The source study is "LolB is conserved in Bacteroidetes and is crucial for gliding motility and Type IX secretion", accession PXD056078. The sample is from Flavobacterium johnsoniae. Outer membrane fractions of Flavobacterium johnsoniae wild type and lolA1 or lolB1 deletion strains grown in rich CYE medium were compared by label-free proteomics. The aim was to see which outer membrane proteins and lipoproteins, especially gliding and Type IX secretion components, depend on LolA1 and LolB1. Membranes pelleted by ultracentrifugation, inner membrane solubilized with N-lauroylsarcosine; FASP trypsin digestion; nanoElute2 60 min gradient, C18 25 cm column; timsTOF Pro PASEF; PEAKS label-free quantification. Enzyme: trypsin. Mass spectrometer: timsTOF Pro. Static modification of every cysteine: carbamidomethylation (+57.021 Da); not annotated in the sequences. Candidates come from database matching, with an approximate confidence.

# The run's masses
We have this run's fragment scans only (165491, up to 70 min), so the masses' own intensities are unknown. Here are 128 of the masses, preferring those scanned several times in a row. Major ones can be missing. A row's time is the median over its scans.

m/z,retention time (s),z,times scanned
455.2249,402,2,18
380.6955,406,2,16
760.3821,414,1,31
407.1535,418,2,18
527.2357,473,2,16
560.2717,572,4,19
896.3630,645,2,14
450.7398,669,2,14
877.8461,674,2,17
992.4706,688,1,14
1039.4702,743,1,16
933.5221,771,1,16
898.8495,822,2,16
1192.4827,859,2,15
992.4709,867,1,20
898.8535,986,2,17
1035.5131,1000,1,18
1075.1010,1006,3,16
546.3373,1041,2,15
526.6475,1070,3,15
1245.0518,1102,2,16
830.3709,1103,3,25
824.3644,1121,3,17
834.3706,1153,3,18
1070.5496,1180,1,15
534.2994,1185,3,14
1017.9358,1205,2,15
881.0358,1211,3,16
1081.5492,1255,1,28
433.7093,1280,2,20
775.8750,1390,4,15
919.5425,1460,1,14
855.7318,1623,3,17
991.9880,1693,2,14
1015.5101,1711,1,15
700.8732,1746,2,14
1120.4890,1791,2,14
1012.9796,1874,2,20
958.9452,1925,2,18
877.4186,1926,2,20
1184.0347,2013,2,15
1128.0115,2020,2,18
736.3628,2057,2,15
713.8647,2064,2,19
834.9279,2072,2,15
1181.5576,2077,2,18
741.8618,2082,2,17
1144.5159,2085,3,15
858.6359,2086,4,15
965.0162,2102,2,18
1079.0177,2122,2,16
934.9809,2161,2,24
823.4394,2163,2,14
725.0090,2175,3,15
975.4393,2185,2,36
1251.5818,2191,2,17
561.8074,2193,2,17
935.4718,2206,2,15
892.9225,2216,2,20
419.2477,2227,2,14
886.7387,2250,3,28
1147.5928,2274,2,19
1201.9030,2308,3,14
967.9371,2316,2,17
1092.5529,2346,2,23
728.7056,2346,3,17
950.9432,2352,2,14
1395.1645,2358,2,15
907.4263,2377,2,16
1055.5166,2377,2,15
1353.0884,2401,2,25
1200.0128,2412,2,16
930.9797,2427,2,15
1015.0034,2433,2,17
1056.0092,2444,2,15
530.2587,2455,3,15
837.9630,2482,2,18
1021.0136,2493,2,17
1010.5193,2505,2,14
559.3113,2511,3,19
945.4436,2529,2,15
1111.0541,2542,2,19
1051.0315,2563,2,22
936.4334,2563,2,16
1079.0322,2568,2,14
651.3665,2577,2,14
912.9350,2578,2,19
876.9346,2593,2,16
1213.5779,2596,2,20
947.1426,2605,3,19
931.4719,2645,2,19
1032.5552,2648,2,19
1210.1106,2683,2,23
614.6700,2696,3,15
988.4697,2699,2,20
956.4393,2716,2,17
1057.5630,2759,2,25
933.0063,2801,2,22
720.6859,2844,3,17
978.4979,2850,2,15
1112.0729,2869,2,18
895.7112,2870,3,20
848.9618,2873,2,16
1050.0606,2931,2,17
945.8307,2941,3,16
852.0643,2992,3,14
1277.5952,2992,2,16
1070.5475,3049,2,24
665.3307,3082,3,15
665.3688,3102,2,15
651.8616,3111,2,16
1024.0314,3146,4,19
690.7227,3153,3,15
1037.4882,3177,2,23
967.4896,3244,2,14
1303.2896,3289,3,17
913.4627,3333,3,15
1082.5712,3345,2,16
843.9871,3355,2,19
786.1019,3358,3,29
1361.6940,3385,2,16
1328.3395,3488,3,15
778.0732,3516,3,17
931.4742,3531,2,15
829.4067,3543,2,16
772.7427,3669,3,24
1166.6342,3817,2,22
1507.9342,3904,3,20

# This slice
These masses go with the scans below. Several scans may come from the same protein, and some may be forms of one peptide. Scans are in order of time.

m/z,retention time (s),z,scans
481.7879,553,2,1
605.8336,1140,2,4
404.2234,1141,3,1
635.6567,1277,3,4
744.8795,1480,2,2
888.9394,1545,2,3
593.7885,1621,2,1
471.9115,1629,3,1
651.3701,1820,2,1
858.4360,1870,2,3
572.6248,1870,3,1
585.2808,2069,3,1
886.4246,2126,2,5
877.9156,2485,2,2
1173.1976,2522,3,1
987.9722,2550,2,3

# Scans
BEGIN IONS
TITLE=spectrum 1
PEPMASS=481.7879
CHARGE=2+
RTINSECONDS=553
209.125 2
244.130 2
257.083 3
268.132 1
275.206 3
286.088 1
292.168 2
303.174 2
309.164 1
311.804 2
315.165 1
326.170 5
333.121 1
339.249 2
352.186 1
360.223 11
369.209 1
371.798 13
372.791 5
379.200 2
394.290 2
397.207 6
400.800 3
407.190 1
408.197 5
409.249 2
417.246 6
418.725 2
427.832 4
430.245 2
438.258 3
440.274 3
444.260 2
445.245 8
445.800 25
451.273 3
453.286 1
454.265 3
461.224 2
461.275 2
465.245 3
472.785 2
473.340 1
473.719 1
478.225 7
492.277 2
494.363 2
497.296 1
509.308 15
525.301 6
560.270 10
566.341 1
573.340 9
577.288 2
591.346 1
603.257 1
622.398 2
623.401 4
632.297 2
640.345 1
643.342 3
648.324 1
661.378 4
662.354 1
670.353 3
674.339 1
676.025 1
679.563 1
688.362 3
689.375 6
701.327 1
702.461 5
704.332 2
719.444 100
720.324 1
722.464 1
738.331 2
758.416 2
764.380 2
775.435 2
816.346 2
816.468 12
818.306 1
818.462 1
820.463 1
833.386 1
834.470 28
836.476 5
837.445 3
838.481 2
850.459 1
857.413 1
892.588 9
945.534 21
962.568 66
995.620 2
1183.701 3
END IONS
Labelled peaks: 275.206 y(2), 509.308 y(4), 622.398 y(5), 719.444 y(6), 360.223 y(6)++, 834.470 y(7), 244.130 b(2), 454.265 b(4), 525.301 b(5), 688.362 b(6), 816.468 b(7), 492.277 y(4)-NH3, 670.353 b(6)-H2O, 472.785 prec-H2O++, 962.568 prec, 326.170 internal DPI, 397.207 internal DPIA, 445.245 internal PIAY, 573.340 internal PIAYK
ID: KDPIAYKK
Chance of being right: 99%
Close rivals: none in contention

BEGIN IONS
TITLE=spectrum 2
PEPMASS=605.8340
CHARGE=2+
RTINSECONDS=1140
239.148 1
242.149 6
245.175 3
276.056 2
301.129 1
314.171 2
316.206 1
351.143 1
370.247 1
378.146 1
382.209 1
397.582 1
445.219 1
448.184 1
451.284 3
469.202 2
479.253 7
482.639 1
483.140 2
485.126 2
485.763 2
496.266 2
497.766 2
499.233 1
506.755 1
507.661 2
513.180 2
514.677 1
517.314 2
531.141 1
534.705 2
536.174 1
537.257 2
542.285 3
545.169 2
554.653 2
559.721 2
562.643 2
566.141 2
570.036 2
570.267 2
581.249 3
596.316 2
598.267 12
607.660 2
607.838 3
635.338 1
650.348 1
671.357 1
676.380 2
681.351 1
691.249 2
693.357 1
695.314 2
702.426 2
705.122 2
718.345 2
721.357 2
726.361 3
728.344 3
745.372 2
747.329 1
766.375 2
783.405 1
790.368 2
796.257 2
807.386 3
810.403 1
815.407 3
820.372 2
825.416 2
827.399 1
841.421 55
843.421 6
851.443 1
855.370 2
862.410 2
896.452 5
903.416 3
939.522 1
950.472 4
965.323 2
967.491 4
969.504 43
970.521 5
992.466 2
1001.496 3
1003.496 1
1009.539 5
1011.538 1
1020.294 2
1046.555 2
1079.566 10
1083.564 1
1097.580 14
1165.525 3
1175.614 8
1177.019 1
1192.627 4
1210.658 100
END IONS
Labelled peaks: 841.421 y(7), 969.504 y(8), 1097.580 y(9), 242.149 b(2), 370.247 b(3), 896.452 b(7), 967.491 b(8), 726.361 y(6)-H2O, 1079.566 y(9)-H2O, 693.357 b(6)-NH3, 950.472 b(8)-NH3, 1046.555 b(9)-H2O, 1210.658 prec, 695.314 internal PENWAP
ID: IQKPENWAPK
Chance of being right: 99%
Close rivals: none in contention

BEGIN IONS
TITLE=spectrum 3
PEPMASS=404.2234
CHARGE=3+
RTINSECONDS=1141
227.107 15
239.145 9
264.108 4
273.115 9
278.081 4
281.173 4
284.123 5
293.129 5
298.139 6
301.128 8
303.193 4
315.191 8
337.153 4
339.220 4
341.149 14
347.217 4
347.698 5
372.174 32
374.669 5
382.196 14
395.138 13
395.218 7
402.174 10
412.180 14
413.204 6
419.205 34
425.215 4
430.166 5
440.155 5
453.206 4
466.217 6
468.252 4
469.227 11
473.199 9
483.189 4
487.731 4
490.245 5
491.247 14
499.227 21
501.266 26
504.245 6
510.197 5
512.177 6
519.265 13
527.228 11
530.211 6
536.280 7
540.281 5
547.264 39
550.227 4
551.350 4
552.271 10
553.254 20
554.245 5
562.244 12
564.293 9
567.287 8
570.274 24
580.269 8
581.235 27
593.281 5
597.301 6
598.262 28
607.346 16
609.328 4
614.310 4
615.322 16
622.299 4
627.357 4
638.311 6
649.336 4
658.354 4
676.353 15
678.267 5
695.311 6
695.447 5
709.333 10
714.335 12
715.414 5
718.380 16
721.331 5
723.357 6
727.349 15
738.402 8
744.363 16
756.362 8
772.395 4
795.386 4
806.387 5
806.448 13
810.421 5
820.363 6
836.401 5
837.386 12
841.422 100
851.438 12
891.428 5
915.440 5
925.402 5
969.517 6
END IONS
Labelled peaks: 615.322 y(5), 744.363 y(6), 841.422 y(7), 969.517 y(8), 727.349 y(6)-NH3, 540.281 y(9)-H2O++
ID: IQKPENWAPK
Chance of being right: 90%
Close rivals: none in contention

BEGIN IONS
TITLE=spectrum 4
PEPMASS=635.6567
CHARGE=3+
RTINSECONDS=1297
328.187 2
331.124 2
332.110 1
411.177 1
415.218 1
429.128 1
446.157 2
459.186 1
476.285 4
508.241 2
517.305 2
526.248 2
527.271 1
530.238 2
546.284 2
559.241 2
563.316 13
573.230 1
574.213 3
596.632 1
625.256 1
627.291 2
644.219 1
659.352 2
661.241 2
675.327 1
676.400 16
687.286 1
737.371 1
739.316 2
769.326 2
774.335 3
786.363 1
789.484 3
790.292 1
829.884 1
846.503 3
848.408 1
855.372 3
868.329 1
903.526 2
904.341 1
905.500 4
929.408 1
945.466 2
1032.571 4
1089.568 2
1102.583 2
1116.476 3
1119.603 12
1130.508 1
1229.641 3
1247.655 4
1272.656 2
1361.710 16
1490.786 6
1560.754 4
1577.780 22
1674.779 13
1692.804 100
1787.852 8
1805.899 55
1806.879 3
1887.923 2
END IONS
Labelled peaks: 476.285 y(4), 563.316 y(5), 676.400 y(6), 789.484 y(7), 846.503 y(8), 903.526 y(9), 1032.571 y(10), 1119.603 y(11), 1247.655 y(12), 1361.710 y(13), 1577.780 y(15), 1692.804 y(16), 1805.899 y(17), 328.187 b(3), 415.218 b(4), 786.363 b(7), 1116.476 b(11), 546.284 y(5)-NH3, 1102.583 y(11)-NH3, 1229.641 y(12)-H2O, 737.371 y(14)-NH3++, 1560.754 y(15)-NH3, 526.248 b(5)-H2O, 331.124 internal SEN, 332.110 internal DSE, 459.186 internal SENQ
ID: VLDSENQSEGGILSSNKK
Chance of being right: 99%
Close rivals: none in contention

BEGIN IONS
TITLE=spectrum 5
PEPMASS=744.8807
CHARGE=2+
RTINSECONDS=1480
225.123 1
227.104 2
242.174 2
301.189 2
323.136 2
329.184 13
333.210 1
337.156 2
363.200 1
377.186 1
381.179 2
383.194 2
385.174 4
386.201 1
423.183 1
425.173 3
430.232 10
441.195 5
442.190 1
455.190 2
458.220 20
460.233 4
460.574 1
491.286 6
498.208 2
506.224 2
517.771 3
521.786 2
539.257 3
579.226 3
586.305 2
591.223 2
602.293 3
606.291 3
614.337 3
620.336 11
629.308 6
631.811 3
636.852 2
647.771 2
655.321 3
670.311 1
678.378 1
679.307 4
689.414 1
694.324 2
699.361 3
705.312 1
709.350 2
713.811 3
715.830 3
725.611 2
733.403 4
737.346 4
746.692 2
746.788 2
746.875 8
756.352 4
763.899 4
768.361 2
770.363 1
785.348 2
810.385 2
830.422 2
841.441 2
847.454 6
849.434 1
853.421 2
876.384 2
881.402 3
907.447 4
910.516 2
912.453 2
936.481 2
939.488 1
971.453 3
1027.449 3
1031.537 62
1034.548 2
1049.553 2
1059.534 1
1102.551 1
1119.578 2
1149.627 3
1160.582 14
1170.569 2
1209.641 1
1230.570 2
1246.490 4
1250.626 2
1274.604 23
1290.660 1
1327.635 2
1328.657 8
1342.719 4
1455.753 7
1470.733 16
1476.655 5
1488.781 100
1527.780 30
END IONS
Labelled peaks: 333.210 y(3), 491.286 y(5), 620.336 y(6), 733.403 y(7), 847.454 y(8), 1031.537 y(10), 1160.582 y(11), 1274.604 y(12), 329.184 b(3), 458.220 b(4), 756.352 b(7), 830.422 y(8)-NH3, 629.308 y(12)-NH3++, 441.195 b(4)-NH3, 301.189 a(3), 430.232 a(4)
ID: TLNEPSNLESASVK
Chance of being right: 99%
Close rivals: none in contention

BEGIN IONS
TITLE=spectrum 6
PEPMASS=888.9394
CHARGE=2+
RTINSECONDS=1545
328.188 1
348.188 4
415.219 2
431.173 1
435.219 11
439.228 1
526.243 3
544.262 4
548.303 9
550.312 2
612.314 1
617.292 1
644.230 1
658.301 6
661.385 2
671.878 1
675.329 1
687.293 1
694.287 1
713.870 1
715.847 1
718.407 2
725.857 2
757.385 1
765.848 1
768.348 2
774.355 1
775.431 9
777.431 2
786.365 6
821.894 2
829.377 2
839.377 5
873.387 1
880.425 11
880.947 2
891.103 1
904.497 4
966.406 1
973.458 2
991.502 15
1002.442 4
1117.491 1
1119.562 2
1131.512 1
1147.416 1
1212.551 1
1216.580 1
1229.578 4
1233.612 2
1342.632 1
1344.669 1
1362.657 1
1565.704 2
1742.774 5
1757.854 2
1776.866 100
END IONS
Against scan 4, the neutral mass is about 128.08 Da lighter. The peaks in common include scan 4's b(3), b(4) and b(7). Shifted by that mass: that scan's y(6) to 548.303 (y(5) here), y(7) to 661.385 (y(6) here), y(8) to 718.407 (y(7) here), y(9) to 775.431 (y(8) here), y(11) to 991.502 (y(10) here).
Labelled peaks: 348.188 y(3), 435.219 y(4), 548.303 y(5), 661.385 y(6), 718.407 y(7), 775.431 y(8), 991.502 y(10), 1119.562 y(11), 1233.612 y(12), 1362.657 y(13), 328.188 b(3), 415.219 b(4), 544.262 b(5), 658.301 b(6), 786.365 b(7), 873.387 b(8), 1002.442 b(9), 1229.578 b(12), 1342.632 b(13), 1216.580 y(12)-NH3, 774.355 y(15)-NH3++, 526.243 b(5)-H2O, 768.348 b(7)-H2O, 1212.551 b(12)-NH3, 880.425 prec-NH3++, 1776.866 prec
ID: VLDSENQSEGGILSSNK
Chance of being right: 99%
Close rivals: none in contention

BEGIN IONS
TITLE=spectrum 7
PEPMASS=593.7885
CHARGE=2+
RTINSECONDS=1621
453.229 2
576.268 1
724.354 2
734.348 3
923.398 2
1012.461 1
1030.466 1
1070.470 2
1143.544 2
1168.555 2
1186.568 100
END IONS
Labelled peaks: 453.229 y(3), 724.354 y(5), 734.348 b(6), 1012.461 b(8), 923.398 y(7)-NH3, 1070.470 y(8)-NH3, 1186.568 prec
ID: VFTDRDFMR
Chance of being right: 90%
Close rivals: none in contention

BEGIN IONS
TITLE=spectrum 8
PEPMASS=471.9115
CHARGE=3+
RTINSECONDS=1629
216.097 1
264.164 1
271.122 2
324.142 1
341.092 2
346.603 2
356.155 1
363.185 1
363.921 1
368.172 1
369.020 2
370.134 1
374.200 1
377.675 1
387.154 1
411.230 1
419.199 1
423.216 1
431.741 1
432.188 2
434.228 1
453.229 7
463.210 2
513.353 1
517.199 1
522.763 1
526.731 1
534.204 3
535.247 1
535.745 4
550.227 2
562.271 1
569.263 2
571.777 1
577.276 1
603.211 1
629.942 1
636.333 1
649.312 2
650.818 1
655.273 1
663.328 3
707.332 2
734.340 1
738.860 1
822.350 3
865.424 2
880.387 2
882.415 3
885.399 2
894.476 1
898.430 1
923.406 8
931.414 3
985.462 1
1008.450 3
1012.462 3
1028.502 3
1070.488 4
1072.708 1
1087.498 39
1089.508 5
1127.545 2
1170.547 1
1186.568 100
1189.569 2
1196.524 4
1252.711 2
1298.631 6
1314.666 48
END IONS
Labelled peaks: 453.229 y(3), 1087.498 y(8), 1186.568 y(9), 1314.666 y(10), 707.332 y(5)-NH3, 822.350 y(6)-NH3, 923.406 y(7)-NH3, 1070.488 y(8)-NH3, 535.247 y(8)-H2O++, 535.745 y(8)-NH3++, 649.312 y(10)-NH3++
ID: VKVFTDRDFMR
Chance of being right: 90%
Close rivals: none in contention

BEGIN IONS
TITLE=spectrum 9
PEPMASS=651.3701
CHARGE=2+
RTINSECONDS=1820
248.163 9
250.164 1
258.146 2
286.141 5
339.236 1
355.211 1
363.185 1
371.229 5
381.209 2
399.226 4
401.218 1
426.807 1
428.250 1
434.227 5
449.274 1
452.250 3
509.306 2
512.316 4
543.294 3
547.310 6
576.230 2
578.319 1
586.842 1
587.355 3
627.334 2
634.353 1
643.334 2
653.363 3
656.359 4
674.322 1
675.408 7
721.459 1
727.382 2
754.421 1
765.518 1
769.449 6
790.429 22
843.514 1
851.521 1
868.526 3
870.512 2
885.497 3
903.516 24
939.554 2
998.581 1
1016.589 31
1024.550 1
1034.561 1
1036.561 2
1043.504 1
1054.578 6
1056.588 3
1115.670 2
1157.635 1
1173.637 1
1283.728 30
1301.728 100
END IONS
Labelled peaks: 248.163 y(2), 363.185 y(3), 434.227 y(4), 547.310 y(5), 675.408 y(6), 790.429 y(7), 903.516 y(8), 1016.589 y(9), 1115.670 y(10), 586.842 y(11)++, 286.141 b(3), 399.226 b(4), 512.316 b(5), 627.334 b(6), 868.526 b(8), 939.554 b(9), 1054.578 b(10), 578.319 b(11)++, 885.497 y(8)-H2O, 998.581 y(9)-H2O, 381.209 b(4)-H2O, 1036.561 b(10)-H2O, 258.146 a(3), 371.229 a(4), 1301.728 prec, 428.250 internal DKIA
ID: EGVLIDKIADTK
Chance of being right: 99%
Close rivals: none in contention

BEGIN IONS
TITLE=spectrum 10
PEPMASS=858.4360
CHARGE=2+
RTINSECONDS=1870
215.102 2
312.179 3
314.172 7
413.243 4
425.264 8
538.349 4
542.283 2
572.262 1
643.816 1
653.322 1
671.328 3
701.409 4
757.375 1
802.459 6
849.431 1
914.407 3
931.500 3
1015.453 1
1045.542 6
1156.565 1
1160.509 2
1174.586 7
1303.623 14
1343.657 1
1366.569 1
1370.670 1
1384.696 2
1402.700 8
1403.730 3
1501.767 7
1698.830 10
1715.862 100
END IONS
Labelled peaks: 312.179 y(2), 425.264 y(3), 538.349 y(4), 701.409 y(5), 802.459 y(6), 931.500 y(7), 1045.542 y(8), 1174.586 y(9), 1303.623 y(10), 1402.700 y(11), 1501.767 y(12), 215.102 b(2), 314.172 b(3), 413.243 b(4), 542.283 b(5), 671.328 b(6), 914.407 b(8), 1015.453 b(9), 1156.565 y(9)-H2O, 1384.696 y(11)-H2O, 653.322 b(6)-H2O, 1160.509 b(10)-H2O, 849.431 prec-H2O++, 1715.862 prec
ID: DVVVEENETYIIHR
Chance of being right: 99%
Close rivals: none in contention

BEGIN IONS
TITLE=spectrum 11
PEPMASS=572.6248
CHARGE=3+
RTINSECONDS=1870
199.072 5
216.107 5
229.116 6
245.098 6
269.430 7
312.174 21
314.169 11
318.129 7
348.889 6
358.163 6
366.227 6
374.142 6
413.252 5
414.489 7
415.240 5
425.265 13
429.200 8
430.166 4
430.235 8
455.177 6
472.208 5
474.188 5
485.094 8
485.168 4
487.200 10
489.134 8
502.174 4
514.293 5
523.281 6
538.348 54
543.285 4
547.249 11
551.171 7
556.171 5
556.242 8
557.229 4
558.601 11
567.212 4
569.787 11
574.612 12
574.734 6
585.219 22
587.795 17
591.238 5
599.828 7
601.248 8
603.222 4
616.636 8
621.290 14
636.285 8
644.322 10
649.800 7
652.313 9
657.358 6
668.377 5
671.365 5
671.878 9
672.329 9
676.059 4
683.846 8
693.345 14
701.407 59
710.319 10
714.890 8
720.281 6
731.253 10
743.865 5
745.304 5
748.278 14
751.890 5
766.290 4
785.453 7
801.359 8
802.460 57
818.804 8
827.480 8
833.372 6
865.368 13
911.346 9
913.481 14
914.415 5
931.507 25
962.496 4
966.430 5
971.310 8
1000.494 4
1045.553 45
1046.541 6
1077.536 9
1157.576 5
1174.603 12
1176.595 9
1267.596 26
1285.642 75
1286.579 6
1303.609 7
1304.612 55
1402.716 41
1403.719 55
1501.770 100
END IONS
The same neutral mass as scan 10, in a different charge state and at about the same time. Shared peaks include that scan's y(5), y(6), y(7), y(8), y(9), y(10), y(11) and y(12).
Labelled peaks: 312.174 y(2), 425.265 y(3), 538.348 y(4), 701.407 y(5), 802.460 y(6), 931.507 y(7), 1045.553 y(8), 523.281 y(8)++, 1174.603 y(9), 587.795 y(9)++, 1303.609 y(10), 652.313 y(10)++, 1402.716 y(11), 1501.770 y(12), 314.169 b(3), 914.415 b(8), 913.481 y(7)-H2O, 1157.576 y(9)-NH3, 1285.642 y(10)-H2O, 1286.579 y(10)-NH3, 693.345 y(11)-NH3++, 358.163 internal VEE, 472.208 internal VEEN, 474.188 internal ENET, 1403.719 y(11) 13C
ID: DVVVEENETYIIHR
Chance of being right: 99%
Close rivals: none in contention

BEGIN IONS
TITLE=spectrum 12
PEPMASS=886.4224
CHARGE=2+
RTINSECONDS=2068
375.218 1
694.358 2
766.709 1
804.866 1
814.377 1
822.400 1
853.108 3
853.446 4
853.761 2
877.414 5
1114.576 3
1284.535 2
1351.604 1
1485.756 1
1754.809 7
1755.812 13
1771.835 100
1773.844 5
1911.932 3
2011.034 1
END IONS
Labelled peaks: 375.218 y(3), 822.400 y(13)++, 814.377 b(7), 1284.535 b(10), 804.866 b(13)-NH3++, 877.414 prec-H2O++, 1771.835 prec
ID: QVEEGRDFCYLLDK
Chance of being right: 90%
Close rivals: none in contention

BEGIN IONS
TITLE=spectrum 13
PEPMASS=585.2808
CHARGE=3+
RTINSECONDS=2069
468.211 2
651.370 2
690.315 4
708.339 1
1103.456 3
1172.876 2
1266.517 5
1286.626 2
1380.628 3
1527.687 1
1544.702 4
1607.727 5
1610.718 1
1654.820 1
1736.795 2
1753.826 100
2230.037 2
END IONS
Labelled peaks: 651.370 y(5), 1286.626 y(10), 708.339 y(11)++, 468.211 b(4), 1103.456 b(9), 1266.517 b(10), 690.315 b(11)++, 1607.727 b(13), 1753.826 prec
ID: QVE[-18.0106]EGRDFCYLLDK
Chance of being right: 30%
Close rivals: none in contention

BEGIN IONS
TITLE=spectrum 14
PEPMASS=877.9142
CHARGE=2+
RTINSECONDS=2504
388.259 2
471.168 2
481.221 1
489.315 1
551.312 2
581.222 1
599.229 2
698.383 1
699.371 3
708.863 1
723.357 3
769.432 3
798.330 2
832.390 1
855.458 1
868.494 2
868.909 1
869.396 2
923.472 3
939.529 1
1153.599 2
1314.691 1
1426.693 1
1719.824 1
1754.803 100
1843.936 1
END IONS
Labelled peaks: 388.259 y(3), 551.312 y(4), 698.383 y(5), 769.432 y(6), 868.494 y(7), 939.529 y(8), 471.168 b(3), 599.229 b(4), 1426.693 y(12)-NH3, 581.222 b(4)-H2O, 868.909 prec-NH3++
ID: YFCQSEAVAFYLQK via the M+1 peak
Chance of being right: 90%
Close rivals: none in contention

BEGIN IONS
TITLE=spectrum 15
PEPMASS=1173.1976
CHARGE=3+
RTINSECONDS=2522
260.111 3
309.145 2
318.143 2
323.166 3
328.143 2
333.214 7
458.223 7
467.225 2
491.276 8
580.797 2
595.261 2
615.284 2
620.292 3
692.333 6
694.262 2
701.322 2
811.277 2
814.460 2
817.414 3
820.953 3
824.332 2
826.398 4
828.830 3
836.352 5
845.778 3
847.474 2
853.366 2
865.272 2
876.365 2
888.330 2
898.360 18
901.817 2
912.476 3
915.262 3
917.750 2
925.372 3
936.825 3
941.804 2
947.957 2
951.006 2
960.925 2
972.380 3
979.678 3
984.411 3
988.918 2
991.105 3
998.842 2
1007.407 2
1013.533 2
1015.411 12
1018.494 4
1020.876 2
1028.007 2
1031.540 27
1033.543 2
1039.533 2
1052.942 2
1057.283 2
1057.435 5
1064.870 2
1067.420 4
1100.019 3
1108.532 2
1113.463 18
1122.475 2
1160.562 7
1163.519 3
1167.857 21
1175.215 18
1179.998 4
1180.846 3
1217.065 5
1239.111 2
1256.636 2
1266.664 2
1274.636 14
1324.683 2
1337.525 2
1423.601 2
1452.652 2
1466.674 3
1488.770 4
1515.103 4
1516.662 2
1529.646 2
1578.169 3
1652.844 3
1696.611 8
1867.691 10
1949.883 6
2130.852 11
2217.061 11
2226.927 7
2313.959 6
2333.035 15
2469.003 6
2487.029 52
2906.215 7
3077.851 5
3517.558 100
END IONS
Compared with scan 5, this peptide measures about 2028.82 Da heavier. Shared peaks include scan 5's y(3), y(5), y(10) and y(11). Shifted by that mass: that scan's b(4) to 2487.029 (b(21) here).
Labelled peaks: 333.214 y(3), 491.276 y(5), 1031.540 y(10), 1160.562 y(11), 580.797 y(11)++, 1274.636 y(12), 1488.770 y(14), 826.398 y(15)++, 1108.532 y(20)++, 1452.652 y(26)++, 972.380 b(8), 1696.611 b(14), 2130.852 b(18), 2487.029 b(21), 1013.533 y(10)-H2O, 1256.636 y(12)-H2O, 817.414 y(15)-H2O++, 1018.494 y(19)-NH3++, 1100.019 y(20)-NH3++, 2226.927 b(19)-NH3, 2469.003 b(21)-H2O, 3517.558 prec, 458.223 internal TLNE
ID: VYYTSDNENSEYACVAYTLNEPSNLESASVK
Chance of being right: 90%
Close rivals: none in contention

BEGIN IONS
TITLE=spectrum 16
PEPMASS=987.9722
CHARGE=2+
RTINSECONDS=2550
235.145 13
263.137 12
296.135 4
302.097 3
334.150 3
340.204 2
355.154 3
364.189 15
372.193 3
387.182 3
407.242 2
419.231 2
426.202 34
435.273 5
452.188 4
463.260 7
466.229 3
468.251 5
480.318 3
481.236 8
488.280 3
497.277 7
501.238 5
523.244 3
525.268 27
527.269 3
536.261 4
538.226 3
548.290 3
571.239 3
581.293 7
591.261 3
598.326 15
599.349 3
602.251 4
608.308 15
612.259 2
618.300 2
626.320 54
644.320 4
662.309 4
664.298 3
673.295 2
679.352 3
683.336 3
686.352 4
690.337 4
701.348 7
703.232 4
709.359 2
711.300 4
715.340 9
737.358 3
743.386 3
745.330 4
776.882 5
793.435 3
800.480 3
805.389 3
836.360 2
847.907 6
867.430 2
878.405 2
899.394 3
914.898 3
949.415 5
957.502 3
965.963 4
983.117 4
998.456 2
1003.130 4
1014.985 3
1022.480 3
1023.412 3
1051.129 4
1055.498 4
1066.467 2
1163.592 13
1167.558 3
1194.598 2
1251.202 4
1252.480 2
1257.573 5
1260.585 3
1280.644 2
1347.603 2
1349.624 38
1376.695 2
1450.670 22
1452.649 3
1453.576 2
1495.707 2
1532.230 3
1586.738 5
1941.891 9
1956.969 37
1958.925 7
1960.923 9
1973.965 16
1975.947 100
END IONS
Labelled peaks: 481.236 y(4), 715.340 y(6), 1349.624 y(11), 1450.670 y(12), 263.137 b(2), 426.202 b(3), 525.268 b(4), 626.320 b(5), 1260.585 b(10), 847.907 y(14)-H2O++, 608.308 b(5)-H2O, 235.145 a(2), 497.277 a(4), 598.326 a(5), 364.189 internal YVT, 538.226 internal STYW
ID: YVYVTPSTYWAYGNYK
Chance of being right: 90%
Close rivals: none in contention

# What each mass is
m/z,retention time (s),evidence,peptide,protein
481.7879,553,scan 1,KDPIAYKK,DUF3857 domain-containing protein (A5FJM6)
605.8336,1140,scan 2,IQKPENWAPK,DUF3857 domain-containing protein (A5FJM6)
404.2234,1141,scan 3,IQKPENWAPK,DUF3857 domain-containing protein (A5FJM6)
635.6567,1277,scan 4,VLDSENQSEGGILSSNKK,DUF3857 domain-containing protein (A5FJM6)
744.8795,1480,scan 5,TLNEPSNLESASVK,DUF3857 domain-containing protein (A5FJM6)
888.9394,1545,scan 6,VLDSENQSEGGILSSNK,DUF3857 domain-containing protein (A5FJM6)
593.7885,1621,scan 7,VFTDRDFMR,DUF3857 domain-containing protein (A5FJM6)
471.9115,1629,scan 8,VKVFTDRDFMR,DUF3857 domain-containing protein (A5FJM6)
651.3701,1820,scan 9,EGVLIDKIADTK,DUF3857 domain-containing protein (A5FJM6)
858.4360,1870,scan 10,DVVVEENETYIIHR,DUF3857 domain-containing protein (A5FJM6)
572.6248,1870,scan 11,DVVVEENETYIIHR,DUF3857 domain-containing protein (A5FJM6)
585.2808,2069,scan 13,QVE[-18.0106]EGRDFCYLLDK (only a guess),"DUF3857 domain-containing protein (A5FJM6), if the peptide is right"
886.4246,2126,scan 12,QVEEGRDFCYLLDK,DUF3857 domain-containing protein (A5FJM6)
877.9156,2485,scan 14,YFCQSEAVAFYLQK via the M+1 peak,Uroporphyrinogen-III synthase (A0A1M7EYF5)
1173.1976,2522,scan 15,VYYTSDNENSEYACVAYTLNEPSNLESASVK,DUF3857 domain-containing protein (A5FJM6)
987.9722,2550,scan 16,YVYVTPSTYWAYGNYK,DUF3857 domain-containing protein (A5FJM6)

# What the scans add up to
- Scans 1, 2, 3, 4, 5, 6, 7, 8, 9, 10, 11, 12, 15 and 16: 12 peptides of DUF3857 domain-containing protein (Fjoh_1568, A5FJM6). These scans cover residues 12-21, 40-98, 104-115, 118-135, 156-166, 172-187 and 195-202 of its 673 residues. Scan 13 may belong here too.